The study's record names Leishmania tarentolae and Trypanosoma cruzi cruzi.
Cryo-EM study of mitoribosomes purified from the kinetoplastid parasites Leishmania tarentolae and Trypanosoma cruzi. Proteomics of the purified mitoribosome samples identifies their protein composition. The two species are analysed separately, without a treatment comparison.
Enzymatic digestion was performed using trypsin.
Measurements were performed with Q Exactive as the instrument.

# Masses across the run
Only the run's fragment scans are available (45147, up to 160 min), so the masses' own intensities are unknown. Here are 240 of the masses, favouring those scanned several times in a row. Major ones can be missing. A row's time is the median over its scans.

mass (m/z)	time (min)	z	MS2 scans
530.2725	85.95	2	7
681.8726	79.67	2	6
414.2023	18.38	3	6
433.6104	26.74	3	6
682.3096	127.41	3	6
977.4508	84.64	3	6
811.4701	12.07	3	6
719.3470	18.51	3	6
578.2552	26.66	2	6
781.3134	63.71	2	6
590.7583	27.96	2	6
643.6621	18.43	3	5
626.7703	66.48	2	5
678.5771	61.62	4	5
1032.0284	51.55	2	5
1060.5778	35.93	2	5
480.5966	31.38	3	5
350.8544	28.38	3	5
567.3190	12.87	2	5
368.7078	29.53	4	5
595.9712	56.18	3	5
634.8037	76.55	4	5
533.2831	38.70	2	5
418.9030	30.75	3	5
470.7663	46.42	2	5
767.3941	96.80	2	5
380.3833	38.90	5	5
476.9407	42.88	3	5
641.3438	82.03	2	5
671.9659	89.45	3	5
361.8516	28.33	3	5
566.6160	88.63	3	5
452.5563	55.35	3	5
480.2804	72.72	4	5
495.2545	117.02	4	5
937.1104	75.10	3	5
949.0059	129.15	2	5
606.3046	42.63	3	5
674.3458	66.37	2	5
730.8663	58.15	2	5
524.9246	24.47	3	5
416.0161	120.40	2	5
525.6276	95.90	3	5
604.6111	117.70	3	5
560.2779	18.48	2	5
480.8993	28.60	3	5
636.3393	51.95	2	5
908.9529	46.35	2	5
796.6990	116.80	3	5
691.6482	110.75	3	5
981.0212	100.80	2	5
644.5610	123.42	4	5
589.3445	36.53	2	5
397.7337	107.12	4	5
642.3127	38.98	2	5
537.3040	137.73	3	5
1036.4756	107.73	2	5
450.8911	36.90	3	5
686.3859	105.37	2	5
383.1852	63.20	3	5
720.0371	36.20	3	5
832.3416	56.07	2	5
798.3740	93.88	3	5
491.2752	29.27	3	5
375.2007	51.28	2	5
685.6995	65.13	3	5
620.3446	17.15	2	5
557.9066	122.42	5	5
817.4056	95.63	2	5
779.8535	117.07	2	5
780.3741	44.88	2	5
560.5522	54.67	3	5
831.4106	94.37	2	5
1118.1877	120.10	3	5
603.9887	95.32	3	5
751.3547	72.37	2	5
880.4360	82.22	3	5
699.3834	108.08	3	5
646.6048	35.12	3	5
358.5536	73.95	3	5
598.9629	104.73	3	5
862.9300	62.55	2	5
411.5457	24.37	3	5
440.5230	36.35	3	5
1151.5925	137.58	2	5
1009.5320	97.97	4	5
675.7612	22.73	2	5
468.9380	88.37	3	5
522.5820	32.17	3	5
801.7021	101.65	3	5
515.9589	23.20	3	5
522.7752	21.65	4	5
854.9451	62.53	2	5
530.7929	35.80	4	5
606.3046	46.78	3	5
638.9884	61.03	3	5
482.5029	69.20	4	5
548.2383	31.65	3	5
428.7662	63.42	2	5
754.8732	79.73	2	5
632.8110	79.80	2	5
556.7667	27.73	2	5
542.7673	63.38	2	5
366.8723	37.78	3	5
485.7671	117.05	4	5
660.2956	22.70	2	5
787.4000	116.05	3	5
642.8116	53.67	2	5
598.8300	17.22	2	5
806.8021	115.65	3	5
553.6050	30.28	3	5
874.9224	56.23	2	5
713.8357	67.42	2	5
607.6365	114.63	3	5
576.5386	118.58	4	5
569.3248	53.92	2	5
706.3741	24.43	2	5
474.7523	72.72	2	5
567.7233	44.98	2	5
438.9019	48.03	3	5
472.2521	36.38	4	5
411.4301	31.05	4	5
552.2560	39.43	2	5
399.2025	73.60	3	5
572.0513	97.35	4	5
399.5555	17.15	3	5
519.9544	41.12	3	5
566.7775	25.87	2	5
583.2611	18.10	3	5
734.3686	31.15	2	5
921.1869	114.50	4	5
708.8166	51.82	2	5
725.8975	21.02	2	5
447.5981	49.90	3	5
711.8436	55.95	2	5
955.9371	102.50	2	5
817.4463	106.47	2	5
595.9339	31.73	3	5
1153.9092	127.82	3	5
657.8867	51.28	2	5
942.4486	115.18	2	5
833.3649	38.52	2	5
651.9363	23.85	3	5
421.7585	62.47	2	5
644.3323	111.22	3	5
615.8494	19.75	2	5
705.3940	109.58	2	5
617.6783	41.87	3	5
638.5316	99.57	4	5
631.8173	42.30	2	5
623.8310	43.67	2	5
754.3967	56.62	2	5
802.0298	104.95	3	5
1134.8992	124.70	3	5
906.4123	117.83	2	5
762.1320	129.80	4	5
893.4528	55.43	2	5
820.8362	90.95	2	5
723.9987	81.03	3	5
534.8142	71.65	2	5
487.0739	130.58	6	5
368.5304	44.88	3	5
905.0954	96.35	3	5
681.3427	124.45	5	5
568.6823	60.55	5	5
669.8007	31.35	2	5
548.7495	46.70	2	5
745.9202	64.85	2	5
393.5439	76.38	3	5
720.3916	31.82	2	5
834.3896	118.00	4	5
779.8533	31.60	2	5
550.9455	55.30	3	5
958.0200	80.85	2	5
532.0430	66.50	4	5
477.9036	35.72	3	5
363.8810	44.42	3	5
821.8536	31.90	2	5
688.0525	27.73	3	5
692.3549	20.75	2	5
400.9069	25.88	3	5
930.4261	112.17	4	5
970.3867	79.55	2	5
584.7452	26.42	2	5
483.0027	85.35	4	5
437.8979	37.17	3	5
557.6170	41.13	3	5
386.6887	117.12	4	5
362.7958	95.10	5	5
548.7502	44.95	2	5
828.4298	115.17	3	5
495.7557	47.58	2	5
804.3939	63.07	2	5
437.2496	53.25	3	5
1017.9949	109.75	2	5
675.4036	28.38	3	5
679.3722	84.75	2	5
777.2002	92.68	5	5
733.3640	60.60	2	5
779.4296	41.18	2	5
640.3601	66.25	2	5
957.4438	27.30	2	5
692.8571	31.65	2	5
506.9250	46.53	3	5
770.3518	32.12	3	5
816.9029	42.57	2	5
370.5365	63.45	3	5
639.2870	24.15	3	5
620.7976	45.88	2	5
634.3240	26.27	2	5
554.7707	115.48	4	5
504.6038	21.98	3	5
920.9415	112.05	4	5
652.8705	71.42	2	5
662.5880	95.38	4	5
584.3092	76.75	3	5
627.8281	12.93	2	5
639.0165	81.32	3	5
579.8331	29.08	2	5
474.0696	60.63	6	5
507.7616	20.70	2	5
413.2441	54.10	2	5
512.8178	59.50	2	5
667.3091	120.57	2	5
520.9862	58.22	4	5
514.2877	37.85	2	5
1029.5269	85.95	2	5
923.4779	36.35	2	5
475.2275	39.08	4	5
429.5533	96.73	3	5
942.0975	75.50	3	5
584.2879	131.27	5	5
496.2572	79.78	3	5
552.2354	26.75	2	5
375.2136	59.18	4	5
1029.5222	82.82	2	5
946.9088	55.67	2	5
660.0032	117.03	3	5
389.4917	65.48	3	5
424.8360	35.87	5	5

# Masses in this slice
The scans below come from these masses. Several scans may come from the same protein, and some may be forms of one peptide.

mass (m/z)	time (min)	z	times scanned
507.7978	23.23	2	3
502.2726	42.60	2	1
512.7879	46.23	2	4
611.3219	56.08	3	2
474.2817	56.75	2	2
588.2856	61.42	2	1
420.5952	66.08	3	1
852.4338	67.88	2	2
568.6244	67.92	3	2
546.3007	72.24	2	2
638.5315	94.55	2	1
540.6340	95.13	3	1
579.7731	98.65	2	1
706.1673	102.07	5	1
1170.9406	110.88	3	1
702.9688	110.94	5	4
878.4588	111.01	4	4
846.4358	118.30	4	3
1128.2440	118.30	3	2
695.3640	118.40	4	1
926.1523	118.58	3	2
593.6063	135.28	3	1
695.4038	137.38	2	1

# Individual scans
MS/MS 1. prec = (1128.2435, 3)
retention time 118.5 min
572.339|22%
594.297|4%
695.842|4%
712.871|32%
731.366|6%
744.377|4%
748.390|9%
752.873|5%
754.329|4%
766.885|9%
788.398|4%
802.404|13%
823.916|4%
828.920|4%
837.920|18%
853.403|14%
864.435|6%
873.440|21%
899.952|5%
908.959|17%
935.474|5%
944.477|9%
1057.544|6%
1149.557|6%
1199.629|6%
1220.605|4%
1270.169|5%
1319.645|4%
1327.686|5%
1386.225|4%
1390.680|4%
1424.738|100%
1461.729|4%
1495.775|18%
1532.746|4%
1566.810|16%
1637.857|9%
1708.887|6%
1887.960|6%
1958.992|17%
Ranking:
  GLGGGGGGVTMPAHAVAAAAAAAAAPGAAAQEEVPKAEK, 0.90
Protein: Putative 60S ribosomal protein (C3747_344g27, A0A2V2V4E5, Trypanosoma cruzi)
Peak identities:
  1424.738 y(14)
  712.871 y(14)++
  572.339 y(5)
  873.440 b(22)++
  837.920 b(21)++
  1495.775 y(15)
  1958.992 b(25)
  908.959 b(23)++
  1566.810 y(16)
  802.404 b(20)++
  766.885 b(19)++
  1637.857 y(17)
  748.390 y(15)++
  944.477 b(24)++
  731.366 b(18)++
  1199.629 y(11)
  864.435 b(22)-H2O++
  1887.960 b(24)
  1057.544 y(9)
  1149.557 b(14)
  1708.887 y(18)
  1327.686 y(13)
  1270.169 y(28)++
  935.474 b(24)-H2O++
  899.952 b(23)-H2O++
  1319.645 b(16)
  695.842 b(17)++
  828.920 b(21)-H2O++
  594.297 b(9)-H2O
  1390.680 b(17)
  1532.746 b(19)
  1461.729 b(18)
  1386.225 y(30)++

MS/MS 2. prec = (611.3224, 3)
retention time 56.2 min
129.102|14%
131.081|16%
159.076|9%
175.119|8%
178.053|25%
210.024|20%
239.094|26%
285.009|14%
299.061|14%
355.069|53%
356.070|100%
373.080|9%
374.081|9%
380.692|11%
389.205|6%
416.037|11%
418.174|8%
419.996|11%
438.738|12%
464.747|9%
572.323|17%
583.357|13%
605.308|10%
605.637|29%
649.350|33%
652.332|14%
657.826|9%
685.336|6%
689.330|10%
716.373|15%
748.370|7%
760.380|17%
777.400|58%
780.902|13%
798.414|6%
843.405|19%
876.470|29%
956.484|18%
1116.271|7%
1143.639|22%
Ranking:
  SAIEKC[+57.0215]PGLVQTNMRK, 0.99
Protein: Putative 60S ribosomal protein (C3747_344g27, A0A2V2V4E5, Trypanosoma cruzi)
Peak identities:
  777.400 y(6)
  649.350 y(5)
  605.637 precursor-NH3+++
  876.470 y(7)
  1143.639 y(10)
  843.405 b(8)
  956.484 b(9)
  760.380 y(6)-NH3
  572.323 y(10)++
  131.081 a(2)
  716.373 y(12)++
  652.332 y(11)++
  129.102 y(1)-H2O
  780.902 y(13)++
  438.738 y(7)++
  380.692 y(6)-NH3++
  605.308 precursor-H2O+++
  689.330 b(6)
  159.076 b(2)
  418.174 int EKC[+57.0215]
  389.205 y(6)++

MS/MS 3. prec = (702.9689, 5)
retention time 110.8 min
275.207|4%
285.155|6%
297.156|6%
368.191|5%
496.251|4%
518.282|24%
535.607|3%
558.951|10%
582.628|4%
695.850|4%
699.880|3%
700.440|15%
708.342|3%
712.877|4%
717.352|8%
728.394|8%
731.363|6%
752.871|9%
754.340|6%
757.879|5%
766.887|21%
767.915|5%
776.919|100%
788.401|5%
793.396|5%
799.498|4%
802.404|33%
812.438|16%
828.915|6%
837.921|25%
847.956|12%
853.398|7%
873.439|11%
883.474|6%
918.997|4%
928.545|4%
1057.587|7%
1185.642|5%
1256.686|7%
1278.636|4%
Compared with scan 1, this peptide measures about 128.10 Da heavier. Shared peaks include scan 1's b(17)++, b(18)++, b(19)++, b(20)++, b(21)++ and b(22)++. Moved by the same mass, divided by the ion's charge: that scan's y(5) to 700.440 (y(6) here), y(9) to 1185.642 (y(10) here), y(14)++ to 776.919 (y(15)++ here), y(15)++ to 812.438 (y(16)++ here).
Ranking:
  GLGGGGGGVTMPAHAVAAAAAAAAAPGAAAQEEVPKAEKK, 0.90
Protein: Putative 60S ribosomal protein (C3747_344g27, A0A2V2V4E5, Trypanosoma cruzi)
Peak identities:
  776.919 y(15)++
  802.404 b(20)++
  837.921 b(21)++
  518.282 y(15)+++
  766.887 b(19)++
  812.438 y(16)++
  700.440 y(6)
  847.956 y(17)++
  873.439 b(22)++
  728.394 y(14)++
  1256.686 y(11)
  1057.587 y(9)
  731.363 b(18)++
  297.156 int AAPG
  828.915 b(21)-H2O++
  883.474 y(18)++
  285.155 b(4)
  368.191 int PGAAA
  767.915 y(15)-H2O++
  757.879 b(19)-H2O++
  1185.642 y(10)
  793.396 b(20)-H2O++
  275.207 y(2)
  918.997 y(19)++
  695.850 b(17)++
  799.498 y(7)
  928.545 y(8)
  496.251 int PGAAAQ
  699.880 y(13)++

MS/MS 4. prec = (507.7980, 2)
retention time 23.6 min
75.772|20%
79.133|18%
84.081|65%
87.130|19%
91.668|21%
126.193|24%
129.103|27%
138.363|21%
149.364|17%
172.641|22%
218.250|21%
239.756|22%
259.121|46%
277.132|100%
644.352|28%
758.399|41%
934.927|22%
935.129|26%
Ranking:
  KKNPMQLR, 0.90
Protein: Uncharacterized protein (LtaPh_3421600, A0A640KXP7, Leishmania tarentolae)
Peak identities:
  84.081 imm K-NH3
  758.399 y(6)
  644.352 y(5)

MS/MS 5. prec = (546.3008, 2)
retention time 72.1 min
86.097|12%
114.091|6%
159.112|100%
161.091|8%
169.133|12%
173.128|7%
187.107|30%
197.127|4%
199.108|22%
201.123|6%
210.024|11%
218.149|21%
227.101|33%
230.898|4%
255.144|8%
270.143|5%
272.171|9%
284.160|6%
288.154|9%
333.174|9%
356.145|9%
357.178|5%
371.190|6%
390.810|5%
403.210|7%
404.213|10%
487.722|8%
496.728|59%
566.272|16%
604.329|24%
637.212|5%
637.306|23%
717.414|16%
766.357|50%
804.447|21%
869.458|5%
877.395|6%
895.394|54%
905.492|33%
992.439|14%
Ranking:
  SVTSLSIADAK, 0.99
Protein: Putative 60S ribosomal protein (C3747_344g27, A0A2V2V4E5, Trypanosoma cruzi)
Peak identities:
  159.112 a(2)
  905.492 y(9)
  187.107 b(2)
  604.329 y(6)
  218.149 y(2)
  804.447 y(8)
  717.414 y(7)
  86.097 imm L/I
  404.213 y(4)
  333.174 y(3)
  288.154 b(3)
  201.123 y(2)-NH3
  371.190 int IADA
  270.143 b(3)-H2O
  357.178 b(4)-H2O
Likely also present: VPEEAYMPR, 2+, precursor 546.26. Ions: b(2) 197.127, y(2) 272.171, y(3) 403.210, y(4) 566.272, y(6) 766.357, y(7) 895.394

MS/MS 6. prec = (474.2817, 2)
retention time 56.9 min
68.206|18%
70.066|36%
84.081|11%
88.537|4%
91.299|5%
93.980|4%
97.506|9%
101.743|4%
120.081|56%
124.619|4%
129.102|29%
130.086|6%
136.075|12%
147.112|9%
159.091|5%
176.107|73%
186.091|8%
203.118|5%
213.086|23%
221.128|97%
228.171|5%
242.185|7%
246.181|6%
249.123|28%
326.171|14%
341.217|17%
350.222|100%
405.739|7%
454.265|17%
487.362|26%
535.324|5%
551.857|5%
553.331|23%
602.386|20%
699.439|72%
Ranking:
  FTPDIKVK, 0.98
Protein: Putative 60S ribosomal protein (C3747_344g27, A0A2V2V4E5, Trypanosoma cruzi)
Peak identities:
  350.222 y(6)++
  221.128 a(2)
  699.439 y(6)
  120.081 imm F
  70.066 imm P
  129.102 y(1)-H2O
  249.123 b(2)
  487.362 y(4)
  553.331 int PDIKV
  213.086 int PD
  602.386 y(5)
  341.217 y(6)-H2O++
  454.265 int PDIK
  326.171 int PDI
  84.081 imm K-NH3
  147.112 y(1)
  242.185 int IK
  130.086 y(1)-NH3
  246.181 y(2)
  228.171 y(2)-H2O

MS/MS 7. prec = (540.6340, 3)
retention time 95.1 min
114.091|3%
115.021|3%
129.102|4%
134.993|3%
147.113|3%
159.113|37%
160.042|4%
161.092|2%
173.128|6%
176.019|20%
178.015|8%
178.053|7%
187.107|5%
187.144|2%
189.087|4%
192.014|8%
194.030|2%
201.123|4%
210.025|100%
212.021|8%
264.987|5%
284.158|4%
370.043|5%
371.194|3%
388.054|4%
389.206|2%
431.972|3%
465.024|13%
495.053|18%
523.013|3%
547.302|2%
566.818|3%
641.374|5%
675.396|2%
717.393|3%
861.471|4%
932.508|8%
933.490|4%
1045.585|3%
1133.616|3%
Compared with scan 5, the neutral mass is about 528.29 Da heavier. Recurring here: that scan's b(2). Shifted by that mass: scan 5's y(3) to 861.471 (y(8) here), y(4) to 932.508 (y(9) here).
Ranking:
  SVTSLSIADAKSAIEK, 0.99
Protein: Putative 60S ribosomal protein (C3747_344g27, A0A2V2V4E5, Trypanosoma cruzi)
Peak identities:
  159.113 a(2)
  932.508 y(9)
  187.107 b(2)
  129.102 y(1)-H2O
  861.471 y(8)
  147.113 y(1)
  371.194 int IADA
  717.393 y(14)++
  566.818 y(11)++
  1045.585 y(10)
  547.302 y(5)
  389.206 int TSLS
  675.396 y(6)

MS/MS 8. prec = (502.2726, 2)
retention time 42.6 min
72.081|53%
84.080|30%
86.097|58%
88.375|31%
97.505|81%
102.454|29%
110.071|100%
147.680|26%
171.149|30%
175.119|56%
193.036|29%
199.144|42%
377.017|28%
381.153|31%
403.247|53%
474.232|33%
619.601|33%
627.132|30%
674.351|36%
Ranking: unknown

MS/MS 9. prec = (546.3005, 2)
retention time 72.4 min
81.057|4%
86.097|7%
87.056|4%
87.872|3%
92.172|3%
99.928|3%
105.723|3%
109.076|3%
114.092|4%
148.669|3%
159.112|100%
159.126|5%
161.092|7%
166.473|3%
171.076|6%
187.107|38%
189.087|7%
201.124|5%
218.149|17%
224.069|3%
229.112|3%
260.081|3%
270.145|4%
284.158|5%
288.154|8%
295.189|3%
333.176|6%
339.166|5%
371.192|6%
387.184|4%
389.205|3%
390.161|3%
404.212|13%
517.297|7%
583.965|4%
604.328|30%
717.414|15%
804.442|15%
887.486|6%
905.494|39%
Same precursor as scan 5 and at about the same time. Recurring here: that scan's b(3), y(2), y(3), y(4), y(6), y(7), y(8) and y(9).
Ranking:
  SVTSLSIADAK, 0.99
Protein: Putative 60S ribosomal protein (C3747_344g27, A0A2V2V4E5, Trypanosoma cruzi)
Peak identities:
  159.112 a(2)
  905.494 y(9)
  187.107 b(2)
  604.328 y(6)
  218.149 y(2)
  804.442 y(8)
  717.414 y(7)
  404.212 y(4)
  288.154 b(3)
  189.087 int TS
  517.297 y(5)
  86.097 imm L/I
  161.092 int TS-CO
  333.176 y(3)
  887.486 y(9)-H2O
  171.076 int TS-H2O
  371.192 int IADA
  201.124 y(2)-NH3
  270.145 b(3)-H2O
  387.184 y(4)-NH3
  389.205 int TSLS

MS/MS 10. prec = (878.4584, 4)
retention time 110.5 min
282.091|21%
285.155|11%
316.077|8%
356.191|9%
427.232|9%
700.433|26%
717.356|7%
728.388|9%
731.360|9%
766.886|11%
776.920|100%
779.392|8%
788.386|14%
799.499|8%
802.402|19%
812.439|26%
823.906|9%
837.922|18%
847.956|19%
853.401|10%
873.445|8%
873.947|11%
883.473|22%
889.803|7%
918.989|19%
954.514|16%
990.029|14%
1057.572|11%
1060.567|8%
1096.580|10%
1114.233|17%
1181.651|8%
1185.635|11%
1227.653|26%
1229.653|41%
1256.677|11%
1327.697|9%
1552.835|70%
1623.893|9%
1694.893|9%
Same neutral mass as scan 3, in a different charge state and at about the same time. The peaks in common include that scan's y(10), y(11), y(14)++, y(15)++, y(16)++, y(17)++, y(18)++ and y(19)++.
Ranking:
  GLGGGGGGVTMPAHAVAAAAAAAAAPGAAAQEEVPKAEKK, 0.99
Protein: Putative 60S ribosomal protein (C3747_344g27, A0A2V2V4E5, Trypanosoma cruzi)
Peak identities:
  776.920 y(15)++
  1552.835 y(15)
  812.439 y(16)++
  700.433 y(6)
  883.473 y(18)++
  847.956 y(17)++
  918.989 y(19)++
  802.402 b(20)++
  837.922 b(21)++
  1114.233 y(38)+++
  954.514 y(20)++
  990.029 y(21)++
  1057.572 y(9)
  766.886 b(19)++
  873.947 precursor-H2O++++
  1185.635 y(10)
  1256.677 y(11)
  285.155 b(4)
  1096.580 y(24)++
  1694.893 y(17)
  1623.893 y(16)
  728.388 y(14)++
  731.360 b(18)++
  1327.697 y(12)
  873.445 b(22)++
  799.499 y(7)
  1181.651 y(26)++
  889.803 y(29)+++

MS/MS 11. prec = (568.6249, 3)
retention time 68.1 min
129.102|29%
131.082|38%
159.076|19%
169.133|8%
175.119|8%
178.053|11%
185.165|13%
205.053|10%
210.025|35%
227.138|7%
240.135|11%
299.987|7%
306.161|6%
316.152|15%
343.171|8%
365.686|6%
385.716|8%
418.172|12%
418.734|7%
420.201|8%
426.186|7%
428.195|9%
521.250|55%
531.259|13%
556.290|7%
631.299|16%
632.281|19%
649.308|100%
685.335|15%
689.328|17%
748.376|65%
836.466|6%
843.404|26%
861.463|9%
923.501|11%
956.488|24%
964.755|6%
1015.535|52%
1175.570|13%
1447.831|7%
Against scan 2, this peptide measures about 128.09 Da lighter. Shared peaks include scan 2's b(2), b(6), b(8) and b(9). Moved by the same mass: scan 2's y(5) to 521.250 (y(4) here), y(6) to 649.308 (y(5) here), y(7) to 748.376 (y(6) here), y(10) to 1015.535 (y(9) here).
Ranking:
  SAIEKC[+57.0215]PGLVQTNMR, 0.99
Protein: Putative 60S ribosomal protein (C3747_344g27, A0A2V2V4E5, Trypanosoma cruzi)
Peak identities:
  649.308 y(5)
  748.376 y(6)
  521.250 y(4)
  1015.535 y(9)
  131.082 a(2)
  843.404 b(8)
  956.488 b(9)
  159.076 b(2)
  632.281 y(5)-NH3
  689.328 b(6)
  631.299 y(5)-H2O
  316.152 y(5)-H2O++
  531.259 int IEKC[+57.0215]
  1175.570 y(10)
  428.195 int C[+57.0215]PGL
  861.463 y(7)
  420.201 y(3)
  175.119 y(1)
  365.686 y(6)-H2O++
  306.161 y(2)

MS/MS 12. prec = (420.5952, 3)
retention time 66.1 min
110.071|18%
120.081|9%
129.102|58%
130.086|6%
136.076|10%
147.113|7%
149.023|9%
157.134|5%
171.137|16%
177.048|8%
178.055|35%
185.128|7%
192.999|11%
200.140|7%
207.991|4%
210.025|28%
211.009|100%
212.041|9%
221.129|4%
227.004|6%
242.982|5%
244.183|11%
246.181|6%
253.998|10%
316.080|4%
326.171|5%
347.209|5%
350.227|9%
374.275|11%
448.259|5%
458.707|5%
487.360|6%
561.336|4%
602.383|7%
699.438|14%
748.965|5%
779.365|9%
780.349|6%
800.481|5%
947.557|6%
Compared with scan 6, the neutral mass is about 312.21 Da heavier. Shared peaks include that scan's y(1), y(2), y(4), y(5), y(6) and y(6)++. Moved by the same mass: scan 6's b(2) to 561.336 (b(5) here).
Ranking:
  LAKFTPDIKVK, 0.99
Protein: Putative 60S ribosomal protein (C3747_344g27, A0A2V2V4E5, Trypanosoma cruzi)
Peak identities:
  129.102 y(1)-H2O
  699.438 y(6)
  374.275 y(3)
  244.183 y(4)++
  120.081 imm F
  350.227 y(6)++
  602.383 y(5)
  185.128 b(2)
  147.113 y(1)
  947.557 y(8)
  130.086 y(1)-NH3
  246.181 y(2)
  487.360 y(4)
  347.209 int AKF
  800.481 y(7)
  326.171 int PDI
  157.134 a(2)
  561.336 b(5)

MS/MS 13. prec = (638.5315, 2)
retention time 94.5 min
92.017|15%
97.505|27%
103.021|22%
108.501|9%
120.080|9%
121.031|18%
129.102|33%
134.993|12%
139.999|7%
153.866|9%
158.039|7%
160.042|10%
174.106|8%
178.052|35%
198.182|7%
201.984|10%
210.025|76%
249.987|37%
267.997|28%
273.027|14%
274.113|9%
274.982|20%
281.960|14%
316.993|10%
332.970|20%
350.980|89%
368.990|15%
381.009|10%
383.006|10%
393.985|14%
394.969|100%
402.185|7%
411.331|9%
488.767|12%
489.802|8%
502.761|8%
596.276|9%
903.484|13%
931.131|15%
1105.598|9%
Ranking: no confident match

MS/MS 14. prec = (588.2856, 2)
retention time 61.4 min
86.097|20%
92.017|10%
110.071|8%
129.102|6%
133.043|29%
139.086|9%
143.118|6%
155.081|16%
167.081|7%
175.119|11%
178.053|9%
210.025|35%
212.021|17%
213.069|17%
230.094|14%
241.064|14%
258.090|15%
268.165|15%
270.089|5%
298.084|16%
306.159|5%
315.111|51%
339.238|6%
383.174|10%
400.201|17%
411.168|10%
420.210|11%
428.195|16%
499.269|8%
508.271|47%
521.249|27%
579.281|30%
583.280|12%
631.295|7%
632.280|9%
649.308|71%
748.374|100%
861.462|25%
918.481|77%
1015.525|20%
Compared with scan 11, the neutral mass is about 528.30 Da lighter. The peaks in common include scan 11's y(1), y(2), y(4), y(5), y(6), y(7) and y(9). Shifted by that mass: scan 11's b(8) to 315.111 (b(3) here), b(9) to 428.195 (b(4) here).
Ranking:
  C[+57.0215]PGLVQTNMR, 0.99
Protein: Putative 60S ribosomal protein (C3747_344g27, A0A2V2V4E5, Trypanosoma cruzi)
Peak identities:
  748.374 y(6)
  918.481 y(8)
  649.308 y(5)
  315.111 b(3)
  508.271 y(9)++
  579.281 precursor-H2O++
  133.043 a(1)
  521.249 y(4)
  861.462 y(7)
  1015.525 y(9)
  86.097 imm L/I
  400.201 a(4)
  428.195 b(4)
  155.081 int PG
  268.165 int PGL
  258.090 b(2)
  230.094 a(2)
  175.119 y(1)
  632.280 y(5)-NH3
  499.269 y(9)-H2O++
  631.295 y(5)-H2O
  306.159 y(2)

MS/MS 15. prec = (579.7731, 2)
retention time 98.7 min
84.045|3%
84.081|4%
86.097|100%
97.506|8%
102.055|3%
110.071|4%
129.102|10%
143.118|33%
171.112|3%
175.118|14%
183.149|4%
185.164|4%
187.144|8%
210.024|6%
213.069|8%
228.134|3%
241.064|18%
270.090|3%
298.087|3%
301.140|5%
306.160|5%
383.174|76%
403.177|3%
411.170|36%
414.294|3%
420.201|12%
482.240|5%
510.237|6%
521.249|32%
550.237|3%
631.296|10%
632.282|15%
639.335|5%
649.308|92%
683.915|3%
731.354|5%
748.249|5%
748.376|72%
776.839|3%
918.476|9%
Compared with scan 14, this peptide measures about 17.03 Da lighter. The peaks in common include that scan's y(1), y(2), y(4), y(5), y(6) and y(8). Moved by the same mass: that scan's b(2) to 241.064, b(3) to 298.087, b(4) to 411.170.
Ranking:
  C[+39.9949]PGLVQTNMR, 0.75
  something unlisted, 0.25
Protein: Putative 60S ribosomal protein (C3747_344g27, A0A2V2V4E5, Trypanosoma cruzi), if the peptide is right
Peak identities:
  86.097 imm L/I
  649.308 y(5)
  383.174 a(4)
  748.376 y(6)
  411.170 b(4)
  143.118 int GL-CO
  521.249 y(4)
  241.064 b(2)
  632.282 y(5)-NH3
  175.118 y(1)
  420.201 y(3)
  631.296 y(5)-H2O
  918.476 y(8)
  213.069 a(2)
  510.237 b(5)
  731.354 y(6)-NH3
  482.240 a(5)
  306.160 y(2)
  228.134 int VQ
  171.112 int GL
  298.087 b(3)
  403.177 y(3)-NH3
  84.045 imm Q-NH3
  270.090 a(3)

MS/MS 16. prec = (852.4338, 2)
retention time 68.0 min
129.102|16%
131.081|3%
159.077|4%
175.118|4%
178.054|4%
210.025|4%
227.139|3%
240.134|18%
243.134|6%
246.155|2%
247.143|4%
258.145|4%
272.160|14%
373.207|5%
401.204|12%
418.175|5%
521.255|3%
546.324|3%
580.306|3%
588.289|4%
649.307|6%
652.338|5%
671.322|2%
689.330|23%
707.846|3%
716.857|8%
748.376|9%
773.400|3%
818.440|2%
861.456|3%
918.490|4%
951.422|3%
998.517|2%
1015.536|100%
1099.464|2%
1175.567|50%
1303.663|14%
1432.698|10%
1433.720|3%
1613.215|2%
Same neutral mass as scan 11, in a different charge state and at about the same time. Recurring here: scan 11's b(6), y(1), y(4), y(5), y(6), y(7), y(9) and y(10).
Ranking:
  SAIEKC[+57.0215]PGLVQTNMR, 0.99
Protein: Putative 60S ribosomal protein (C3747_344g27, A0A2V2V4E5, Trypanosoma cruzi)
Peak identities:
  1015.536 y(9)
  1175.567 y(10)
  689.330 b(6)
  240.134 int EK-H2O
  272.160 b(3)
  1303.663 y(11)
  401.204 b(4)
  1432.698 y(12)
  748.376 y(6)
  716.857 y(12)++
  243.134 int IE
  649.307 y(5)
  652.338 y(11)++
  418.175 int EKC[+57.0215]
  373.207 a(4)
  588.289 y(10)++
  159.077 b(2)
  258.145 int EK
  918.490 y(8)
  175.118 y(1)
  521.255 y(4)
  861.456 y(7)
  707.846 y(12)-H2O++
  773.400 y(13)++
  131.081 a(2)
  998.517 y(9)-NH3
  671.322 b(6)-H2O

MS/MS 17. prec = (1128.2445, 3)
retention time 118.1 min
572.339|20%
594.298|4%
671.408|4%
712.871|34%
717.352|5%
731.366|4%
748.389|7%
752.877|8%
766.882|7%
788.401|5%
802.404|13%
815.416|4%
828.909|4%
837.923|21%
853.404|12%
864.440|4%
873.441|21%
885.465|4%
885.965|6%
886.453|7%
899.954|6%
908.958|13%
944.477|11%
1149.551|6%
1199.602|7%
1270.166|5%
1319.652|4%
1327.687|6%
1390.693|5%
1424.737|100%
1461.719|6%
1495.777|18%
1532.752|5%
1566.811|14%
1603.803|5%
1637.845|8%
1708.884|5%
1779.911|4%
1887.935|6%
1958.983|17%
The same precursor as scan 1 and at about the same time. The peaks in common include that scan's y(14), y(14)++, y(15), y(15)++, y(16), y(17), y(18) and y(28)++.
Ranking:
  GLGGGGGGVTMPAHAVAAAAAAAAAPGAAAQEEVPKAEK, 0.90
Protein: Putative 60S ribosomal protein (C3747_344g27, A0A2V2V4E5, Trypanosoma cruzi)
Peak identities:
  1424.737 y(14)
  712.871 y(14)++
  837.923 b(21)++
  873.441 b(22)++
  572.339 y(5)
  1495.777 y(15)
  1958.983 b(25)
  1566.811 y(16)
  908.958 b(23)++
  802.404 b(20)++
  944.477 b(24)++
  1637.845 y(17)
  748.389 y(15)++
  766.882 b(19)++
  1887.935 b(24)
  1327.687 y(13)
  899.954 b(23)-H2O++
  1461.719 b(18)
  1149.551 b(14)
  1708.884 y(18)
  1603.803 b(20)
  1270.166 y(28)++
  1390.693 b(17)
  1532.752 b(19)
  731.366 b(18)++
  594.298 b(9)-H2O
  671.408 y(6)
  828.909 b(21)-H2O++
  1779.911 y(19)
  864.440 b(22)-H2O++
  1319.652 b(16)

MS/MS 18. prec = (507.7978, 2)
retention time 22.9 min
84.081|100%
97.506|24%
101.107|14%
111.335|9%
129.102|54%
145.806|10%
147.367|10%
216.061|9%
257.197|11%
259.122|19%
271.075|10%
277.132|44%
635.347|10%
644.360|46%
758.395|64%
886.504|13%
Ranking:
  KKNPMQLR, 0.90
Protein: Uncharacterized protein (LtaPh_3421600, A0A640KXP7, Leishmania tarentolae)
Peak identities:
  84.081 imm K-NH3
  758.395 y(6)
  644.360 y(5)
  101.107 a(1)
  886.504 y(7)
  257.197 b(2)

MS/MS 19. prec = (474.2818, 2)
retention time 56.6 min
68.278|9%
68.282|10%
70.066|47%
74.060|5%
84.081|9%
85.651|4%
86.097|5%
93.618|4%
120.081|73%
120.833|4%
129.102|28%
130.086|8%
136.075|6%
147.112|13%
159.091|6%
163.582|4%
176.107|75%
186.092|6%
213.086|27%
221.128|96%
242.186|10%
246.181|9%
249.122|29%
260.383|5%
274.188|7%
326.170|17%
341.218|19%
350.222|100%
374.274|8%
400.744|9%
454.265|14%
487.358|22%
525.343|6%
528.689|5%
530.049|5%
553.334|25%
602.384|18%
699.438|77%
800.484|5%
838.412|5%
The same precursor as scan 6 and at about the same time. Shared peaks include that scan's b(2), y(1), y(2), y(4), y(5), y(6) and y(6)++.
Ranking:
  FTPDIKVK, 0.99
Protein: Putative 60S ribosomal protein (C3747_344g27, A0A2V2V4E5, Trypanosoma cruzi)
Peak identities:
  350.222 y(6)++
  221.128 a(2)
  699.438 y(6)
  120.081 imm F
  70.066 imm P
  249.122 b(2)
  129.102 y(1)-H2O
  213.086 int PD
  553.334 int PDIKV
  487.358 y(4)
  341.218 y(6)-H2O++
  602.384 y(5)
  326.170 int PDI
  454.265 int PDIK
  147.112 y(1)
  242.186 int IK
  400.744 y(7)++
  246.181 y(2)
  84.081 imm K-NH3
  130.086 y(1)-NH3
  374.274 y(3)
  800.484 y(7)
  74.060 imm T
  86.097 imm L/I

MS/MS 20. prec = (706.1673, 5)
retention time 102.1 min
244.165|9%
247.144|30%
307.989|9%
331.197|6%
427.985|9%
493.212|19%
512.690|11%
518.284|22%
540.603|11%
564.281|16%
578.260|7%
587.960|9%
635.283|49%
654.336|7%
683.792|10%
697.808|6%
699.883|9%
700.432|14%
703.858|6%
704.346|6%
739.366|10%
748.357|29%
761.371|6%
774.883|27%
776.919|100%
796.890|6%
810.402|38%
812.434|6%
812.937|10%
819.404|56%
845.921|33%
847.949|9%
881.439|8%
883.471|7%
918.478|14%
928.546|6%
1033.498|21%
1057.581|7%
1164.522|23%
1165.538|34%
Relative to scan 3, this peptide measures about 15.99 Da heavier. Shared peaks include scan 3's y(8), y(9), y(13)++, y(15)++, y(15)+++, y(16)++, y(17)++ and y(18)++. Shifted by that mass, divided by the ion's charge: scan 3's b(18)++ to 739.366, b(19)++ to 774.883, b(20)++ to 810.402, b(21)++ to 845.921, b(22)++ to 881.439.
Ranking:
  GLGGGGGGVTM[+15.9949]PAHAVAAAAAAAAAPGAAAQEEVPKAEKK, 0.90
Protein: Putative 60S ribosomal protein (C3747_344g27, A0A2V2V4E5, Trypanosoma cruzi)
Peak identities:
  776.919 y(15)++
  810.402 b(20)++
  1165.538 b(14)
  845.921 b(21)++
  774.883 b(19)++
  518.284 y(15)+++
  700.432 y(6)
  812.937 y(16)++ M+1
  739.366 b(18)++
  847.949 y(17)++
  699.883 y(13)++
  881.439 b(22)++
  883.471 y(18)++
  1057.581 y(9)
  928.546 y(8)
  812.434 y(16)++

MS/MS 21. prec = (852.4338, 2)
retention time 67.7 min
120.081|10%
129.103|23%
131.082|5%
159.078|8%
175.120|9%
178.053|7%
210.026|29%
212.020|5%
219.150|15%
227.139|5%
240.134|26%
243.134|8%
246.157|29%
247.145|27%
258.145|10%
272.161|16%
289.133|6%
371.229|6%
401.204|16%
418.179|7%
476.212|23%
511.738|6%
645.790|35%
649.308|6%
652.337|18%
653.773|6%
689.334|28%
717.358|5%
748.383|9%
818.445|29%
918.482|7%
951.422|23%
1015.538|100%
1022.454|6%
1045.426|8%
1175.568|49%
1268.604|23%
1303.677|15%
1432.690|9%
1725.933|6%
The same precursor as scan 16 and at about the same time. The peaks in common include scan 16's y(5), y(6), y(8), y(9), y(10), y(11), y(11)++ and y(12).
Ranking:
  SAIEKC[+57.0215]PGLVQTNMR, 0.99
Protein: Putative 60S ribosomal protein (C3747_344g27, A0A2V2V4E5, Trypanosoma cruzi)
Peak identities:
  1015.538 y(9)
  1175.568 y(10)
  689.334 b(6)
  240.134 int EK-H2O
  652.337 y(11)++
  272.161 b(3)
  401.204 b(4)
  1303.677 y(11)
  258.145 int EK
  1432.690 y(12)
  175.120 y(1)
  748.383 y(6)
  243.134 int IE
  159.078 b(2)
  918.482 y(8)
  418.179 int EKC[+57.0215]
  289.133 y(2)-NH3
  371.229 int IEK
  649.308 y(5)
  131.082 a(2)

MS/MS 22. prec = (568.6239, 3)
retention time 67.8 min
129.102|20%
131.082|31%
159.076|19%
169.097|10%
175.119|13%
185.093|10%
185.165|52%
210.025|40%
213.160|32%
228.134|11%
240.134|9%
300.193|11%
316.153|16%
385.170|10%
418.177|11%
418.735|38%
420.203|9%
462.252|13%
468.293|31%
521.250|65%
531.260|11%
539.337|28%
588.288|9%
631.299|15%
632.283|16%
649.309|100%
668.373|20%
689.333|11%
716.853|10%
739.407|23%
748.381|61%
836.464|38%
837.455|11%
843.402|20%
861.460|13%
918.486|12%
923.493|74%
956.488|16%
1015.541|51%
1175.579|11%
The same precursor as scan 11 and at about the same time. The peaks in common include scan 11's y(1), y(3), y(4), y(5), y(6), y(7), y(9) and y(10).
Ranking:
  SAIEKC[+57.0215]PGLVQTNMR, 0.99
Protein: Putative 60S ribosomal protein (C3747_344g27, A0A2V2V4E5, Trypanosoma cruzi)
Peak identities:
  649.309 y(5)
  521.250 y(4)
  748.381 y(6)
  1015.541 y(9)
  131.082 a(2)
  843.402 b(8)
  159.076 b(2)
  956.488 b(9)
  632.283 y(5)-NH3
  316.153 y(5)-H2O++
  631.299 y(5)-H2O
  175.119 y(1)
  861.460 y(7)
  918.486 y(8)
  531.260 int IEKC[+57.0215]
  228.134 int VQ
  418.177 int EKC[+57.0215]
  1175.579 y(10)
  689.333 b(6)
  716.853 y(12)++
  420.203 y(3)
  588.288 y(10)++
Likely also present: IVSPAEAPVPR, 2+, precursor 568.33. Ions: b(2) 213.160, b(3) 300.193, y(4) 468.293, y(6) 668.373, y(7) 739.407, y(8) 836.464, y(9) 923.493

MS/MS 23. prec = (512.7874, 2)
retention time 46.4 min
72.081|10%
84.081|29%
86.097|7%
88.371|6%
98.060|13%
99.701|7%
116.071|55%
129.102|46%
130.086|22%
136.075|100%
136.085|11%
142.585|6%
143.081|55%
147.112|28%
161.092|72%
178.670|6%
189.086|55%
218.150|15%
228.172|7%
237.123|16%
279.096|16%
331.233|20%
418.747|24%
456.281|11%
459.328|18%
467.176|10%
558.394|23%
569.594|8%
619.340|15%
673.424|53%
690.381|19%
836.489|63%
Ranking:
  STYDVKLAK, 0.99
Protein: Putative 60S ribosomal protein (C3747_344g27, A0A2V2V4E5, Trypanosoma cruzi)
Peak identities:
  136.075 imm Y
  161.092 a(2)
  836.489 y(7)
  189.086 b(2)
  673.424 y(6)
  129.102 y(1)-H2O
  84.081 imm K-NH3
  147.112 y(1)
  418.747 y(7)++
  558.394 y(5)
  130.086 y(1)-NH3
  331.233 y(3)
  459.328 y(4)
  279.096 int YD
  218.150 y(2)
  456.281 int DVKL
  467.176 b(4)
  72.081 imm V
  86.097 imm L/I
  228.172 int VK

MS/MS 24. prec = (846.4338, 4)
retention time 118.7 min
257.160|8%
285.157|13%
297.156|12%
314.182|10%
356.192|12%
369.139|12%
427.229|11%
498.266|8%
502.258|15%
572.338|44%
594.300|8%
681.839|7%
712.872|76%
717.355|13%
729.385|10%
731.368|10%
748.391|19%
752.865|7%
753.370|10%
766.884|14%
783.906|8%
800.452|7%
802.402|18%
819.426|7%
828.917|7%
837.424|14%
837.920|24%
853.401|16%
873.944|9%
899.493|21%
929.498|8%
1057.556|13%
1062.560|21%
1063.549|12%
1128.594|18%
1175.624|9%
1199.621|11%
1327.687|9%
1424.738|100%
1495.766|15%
The same neutral mass as scan 1, in a different charge state and at about the same time. Recurring here: that scan's y(5), y(9), y(11), y(13), y(14), y(14)++, y(15) and y(15)++.
Ranking:
  GLGGGGGGVTMPAHAVAAAAAAAAAPGAAAQEEVPKAEK, 0.90
Protein: Putative 60S ribosomal protein (C3747_344g27, A0A2V2V4E5, Trypanosoma cruzi)
Peak identities:
  1424.738 y(14)
  712.872 y(14)++
  572.338 y(5)
  837.920 b(21)++
  748.391 y(15)++
  802.402 b(20)++
  1128.594 y(10)
  1495.766 y(15)
  766.884 b(19)++
  285.157 b(4)
  1057.556 y(9)
  297.156 int AAPG
  1199.621 y(11)
  731.368 b(18)++
  1327.687 y(13)
  783.906 y(16)++
  257.160 a(4)
  929.498 y(8)
  594.300 b(9)-H2O
  828.917 b(21)-H2O++
  819.426 y(17)++
  800.452 y(7)

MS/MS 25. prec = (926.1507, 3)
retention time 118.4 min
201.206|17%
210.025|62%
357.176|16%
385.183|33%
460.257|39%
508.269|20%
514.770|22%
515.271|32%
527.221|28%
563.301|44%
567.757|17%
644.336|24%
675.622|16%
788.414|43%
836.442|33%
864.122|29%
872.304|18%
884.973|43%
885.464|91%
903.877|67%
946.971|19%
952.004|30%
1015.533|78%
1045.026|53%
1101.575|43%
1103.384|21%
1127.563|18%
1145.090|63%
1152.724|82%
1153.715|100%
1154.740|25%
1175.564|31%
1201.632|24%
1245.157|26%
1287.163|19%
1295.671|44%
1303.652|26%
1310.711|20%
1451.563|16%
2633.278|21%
Against scan 16, this peptide measures about 1072.58 Da heavier. Recurring here: scan 16's y(9), y(10) and y(11).
Ranking:
  SVTSLSIADAKSAIEKC[+57.0215]PGLVQTNMR, 0.90
Protein: Putative 60S ribosomal protein (C3747_344g27, A0A2V2V4E5, Trypanosoma cruzi)
Peak identities:
  1015.533 y(9)
  1145.090 y(21)++
  1045.026 y(19)++
  1295.671 y(24)++
  1101.575 y(20)++
  1175.564 y(10)
  952.004 y(17)++
  864.122 y(24)+++
  1245.157 y(23)++
  1303.652 y(11)
  1201.632 y(22)++
  508.269 y(9)++
  1287.163 y(24)-NH3++
  357.176 b(4)-H2O

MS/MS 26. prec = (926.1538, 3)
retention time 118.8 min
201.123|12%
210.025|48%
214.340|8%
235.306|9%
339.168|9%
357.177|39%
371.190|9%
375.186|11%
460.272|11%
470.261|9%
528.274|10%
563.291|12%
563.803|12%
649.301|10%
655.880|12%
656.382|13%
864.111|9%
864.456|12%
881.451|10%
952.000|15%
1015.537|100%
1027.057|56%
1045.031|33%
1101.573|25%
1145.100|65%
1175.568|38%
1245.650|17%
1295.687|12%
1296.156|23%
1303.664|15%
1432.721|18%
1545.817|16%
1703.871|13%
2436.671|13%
Same precursor as scan 25 and at about the same time. Recurring here: that scan's y(9), y(10), y(11), y(17)++, y(19)++, y(20)++, y(21)++ and y(24)++.
Ranking:
  SVTSLSIADAKSAIEKC[+57.0215]PGLVQTNMR, 0.99
Protein: Putative 60S ribosomal protein (C3747_344g27, A0A2V2V4E5, Trypanosoma cruzi)
Peak identities:
  1015.537 y(9)
  1145.100 y(21)++
  357.177 b(4)-H2O
  1175.568 y(10)
  1045.031 y(19)++
  1101.573 y(20)++
  1432.721 y(12)
  1545.817 y(13)
  952.000 y(17)++
  1303.664 y(11)
  1703.871 y(15)
  201.123 int VT
  1295.687 y(24)++
  375.186 b(4)
  881.451 b(17)++
  649.301 y(5)
  470.261 b(5)-H2O
  371.190 int IADA

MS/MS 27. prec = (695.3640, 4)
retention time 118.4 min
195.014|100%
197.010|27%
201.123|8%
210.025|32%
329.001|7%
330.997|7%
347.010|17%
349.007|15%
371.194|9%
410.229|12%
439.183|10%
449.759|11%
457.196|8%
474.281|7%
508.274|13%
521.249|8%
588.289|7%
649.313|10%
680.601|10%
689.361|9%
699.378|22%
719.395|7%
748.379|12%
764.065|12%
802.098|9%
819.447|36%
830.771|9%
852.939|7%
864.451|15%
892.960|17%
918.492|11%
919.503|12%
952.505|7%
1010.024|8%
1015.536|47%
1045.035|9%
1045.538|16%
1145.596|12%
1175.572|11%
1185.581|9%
Ranking:
  SVTSLSIADAKSAIEKC[+57.0215]PGLVQTNMR as its M+2 isotope, 0.90
Protein: Putative 60S ribosomal protein (C3747_344g27, A0A2V2V4E5, Trypanosoma cruzi)
Peak identities:
  1015.536 y(9)
  1045.538 y(19)++ M+1
  508.274 y(9)++
  919.503 y(8) M+1
  748.379 y(6)
  1175.572 y(10)
  918.492 y(8)
  649.313 y(5)
  371.194 int IADA
  1045.035 y(19)++
  521.249 y(4)
  588.289 y(10)++

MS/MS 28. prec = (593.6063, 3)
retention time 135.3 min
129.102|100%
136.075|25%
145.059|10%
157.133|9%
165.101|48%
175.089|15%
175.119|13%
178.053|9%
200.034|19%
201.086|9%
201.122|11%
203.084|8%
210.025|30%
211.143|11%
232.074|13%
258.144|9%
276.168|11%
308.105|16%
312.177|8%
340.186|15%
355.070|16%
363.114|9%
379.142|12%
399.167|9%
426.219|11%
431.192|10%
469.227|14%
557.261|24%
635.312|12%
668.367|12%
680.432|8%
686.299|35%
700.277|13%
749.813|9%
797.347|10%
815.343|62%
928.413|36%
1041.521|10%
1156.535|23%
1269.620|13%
Ranking:
  FC[+57.0215]AMLDLLEEMNHR, 0.99
Protein: Uncharacterized protein (ECC02_006179, A0A7J6Y3S5, Trypanosoma cruzi)
Peak identities:
  815.343 y(6)
  686.299 y(5)
  557.261 y(4)
  1156.535 y(9)
  308.105 b(2)
  175.089 int AM-CO
  232.074 int C[+57.0215]A
  1269.620 y(10)
  175.119 y(1)
  635.312 y(10)++
  379.142 b(3)
  426.219 y(3)
  1041.521 y(8)
  431.192 int AMLD
  363.114 int C[+57.0215]AM
  399.167 y(6)-H2O++
  203.084 int AM
  312.177 y(2)

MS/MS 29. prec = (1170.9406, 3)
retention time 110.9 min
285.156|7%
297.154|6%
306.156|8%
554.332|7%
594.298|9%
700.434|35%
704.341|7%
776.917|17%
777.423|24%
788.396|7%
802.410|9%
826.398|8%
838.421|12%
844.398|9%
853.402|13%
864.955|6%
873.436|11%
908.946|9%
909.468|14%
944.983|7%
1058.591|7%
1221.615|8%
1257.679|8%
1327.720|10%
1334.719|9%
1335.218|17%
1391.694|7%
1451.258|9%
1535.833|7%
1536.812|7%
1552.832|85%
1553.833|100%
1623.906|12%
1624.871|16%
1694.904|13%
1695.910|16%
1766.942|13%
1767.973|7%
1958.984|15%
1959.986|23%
Same neutral mass as scan 10, at another charge and at about the same time. The peaks in common include scan 10's b(4), b(20)++, b(22)++, y(6), y(12), y(15), y(15)++ and y(17).
Ranking:
  GLGGGGGGVTMPAHAVAAAAAAAAAPGAAAQEEVPKAEKK, 0.60
  something unlisted, 0.40
Protein: Putative 60S ribosomal protein (C3747_344g27, A0A2V2V4E5, Trypanosoma cruzi), if the peptide is right
Peak identities:
  1553.833 y(15) M+1
  1552.832 y(15)
  700.434 y(6)
  777.423 y(15)++ M+1
  1959.986 b(25) M+1
  776.917 y(15)++
  1695.910 y(17) M+1
  1958.984 b(25)
  1694.904 y(17)
  873.436 b(22)++
  1327.720 y(12)
  594.298 b(9)-H2O
  844.398 b(11)
  802.410 b(20)++
  306.156 int PAH
  554.332 int PKAEK
  285.156 b(4)
  297.154 int AAPG

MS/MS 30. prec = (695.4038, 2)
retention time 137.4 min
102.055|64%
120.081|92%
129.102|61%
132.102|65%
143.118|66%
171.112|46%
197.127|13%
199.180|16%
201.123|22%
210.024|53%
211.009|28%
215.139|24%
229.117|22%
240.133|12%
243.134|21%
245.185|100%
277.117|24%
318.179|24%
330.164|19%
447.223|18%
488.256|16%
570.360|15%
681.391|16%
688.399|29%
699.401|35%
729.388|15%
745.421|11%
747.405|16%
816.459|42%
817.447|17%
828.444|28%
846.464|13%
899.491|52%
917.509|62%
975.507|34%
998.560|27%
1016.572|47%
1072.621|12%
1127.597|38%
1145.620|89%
Ranking:
  GLFEKLGATVELI, 0.99
Protein: Putative 60S ribosomal protein (C3747_344g27, A0A2V2V4E5, Trypanosoma cruzi)
Peak identities:
  245.185 y(2)
  120.081 imm F
  1145.620 b(11)
  143.118 a(2)
  132.102 y(1)
  102.055 imm E
  917.509 b(9)
  899.491 b(9)-H2O
  1016.572 b(10)
  171.112 b(2)
  816.459 b(8)
  1127.597 b(11)-H2O
  688.399 b(6)
  998.560 b(10)-H2O
  215.139 int EL-CO
  277.117 int FE
  318.179 b(3)
  229.117 int VE
  201.123 int TV
  243.134 int EL
  330.164 int TVE
  447.223 b(4)
  1072.621 y(10)
  745.421 b(7)

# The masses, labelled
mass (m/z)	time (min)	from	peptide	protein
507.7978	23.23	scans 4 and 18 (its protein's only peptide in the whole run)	KKNPMQLR	Uncharacterized protein (A0A640KXP7) (rests on one peptide)
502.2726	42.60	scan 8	unknown	-
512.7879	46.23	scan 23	STYDVKLAK	Putative 60S ribosomal protein (A0A2V2V4E5)
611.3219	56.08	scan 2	SAIEKC[+57.0215]PGLVQTNMRK	Putative 60S ribosomal protein (A0A2V2V4E5)
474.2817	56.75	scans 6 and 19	FTPDIKVK	Putative 60S ribosomal protein (A0A2V2V4E5)
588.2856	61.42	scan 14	C[+57.0215]PGLVQTNMR	Putative 60S ribosomal protein (A0A2V2V4E5)
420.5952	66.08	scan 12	LAKFTPDIKVK	Putative 60S ribosomal protein (A0A2V2V4E5)
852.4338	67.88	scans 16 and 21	SAIEKC[+57.0215]PGLVQTNMR	Putative 60S ribosomal protein (A0A2V2V4E5)
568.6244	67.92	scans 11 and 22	SAIEKC[+57.0215]PGLVQTNMR	Putative 60S ribosomal protein (A0A2V2V4E5)
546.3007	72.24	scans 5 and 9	SVTSLSIADAK	Putative 60S ribosomal protein (A0A2V2V4E5)
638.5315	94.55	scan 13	unknown	-
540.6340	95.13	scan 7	SVTSLSIADAKSAIEK	Putative 60S ribosomal protein (A0A2V2V4E5)
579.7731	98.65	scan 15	C[+39.9949]PGLVQTNMR (uncertain)	Putative 60S ribosomal protein (A0A2V2V4E5), if the peptide is right
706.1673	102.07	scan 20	GLGGGGGGVTM[+15.9949]PAHAVAAAAAAAAAPGAAAQEEVPKAEKK	Putative 60S ribosomal protein (A0A2V2V4E5)
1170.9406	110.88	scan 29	GLGGGGGGVTMPAHAVAAAAAAAAAPGAAAQEEVPKAEKK (uncertain)	Putative 60S ribosomal protein (A0A2V2V4E5), if the peptide is right
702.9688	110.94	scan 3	GLGGGGGGVTMPAHAVAAAAAAAAAPGAAAQEEVPKAEKK	Putative 60S ribosomal protein (A0A2V2V4E5)
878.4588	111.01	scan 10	GLGGGGGGVTMPAHAVAAAAAAAAAPGAAAQEEVPKAEKK	Putative 60S ribosomal protein (A0A2V2V4E5)
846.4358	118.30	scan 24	GLGGGGGGVTMPAHAVAAAAAAAAAPGAAAQEEVPKAEK	Putative 60S ribosomal protein (A0A2V2V4E5)
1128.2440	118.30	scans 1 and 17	GLGGGGGGVTMPAHAVAAAAAAAAAPGAAAQEEVPKAEK	Putative 60S ribosomal protein (A0A2V2V4E5)
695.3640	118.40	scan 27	SVTSLSIADAKSAIEKC[+57.0215]PGLVQTNMR as its M+2 isotope	Putative 60S ribosomal protein (A0A2V2V4E5)
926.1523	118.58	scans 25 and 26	SVTSLSIADAKSAIEKC[+57.0215]PGLVQTNMR	Putative 60S ribosomal protein (A0A2V2V4E5)
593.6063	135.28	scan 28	FC[+57.0215]AMLDLLEEMNHR	Uncharacterized protein (A0A7J6Y3S5)
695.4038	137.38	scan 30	GLFEKLGATVELI	Putative 60S ribosomal protein (A0A2V2V4E5)

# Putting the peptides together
- Scans 1, 2, 3, 5, 6, 7, 9, 10, 11, 12, 14, 16, 17, 19, 20, 21, 22, 23, 24, 25, 26, 27 and 30: 12 peptides of Putative 60S ribosomal protein (C3747_344g27, A0A2V2V4E5, Trypanosoma cruzi). These scans cover residues 71-110, 115-131, 138-164 and 172-184 of its 184 residues. Scans 15 and 29 may belong here too.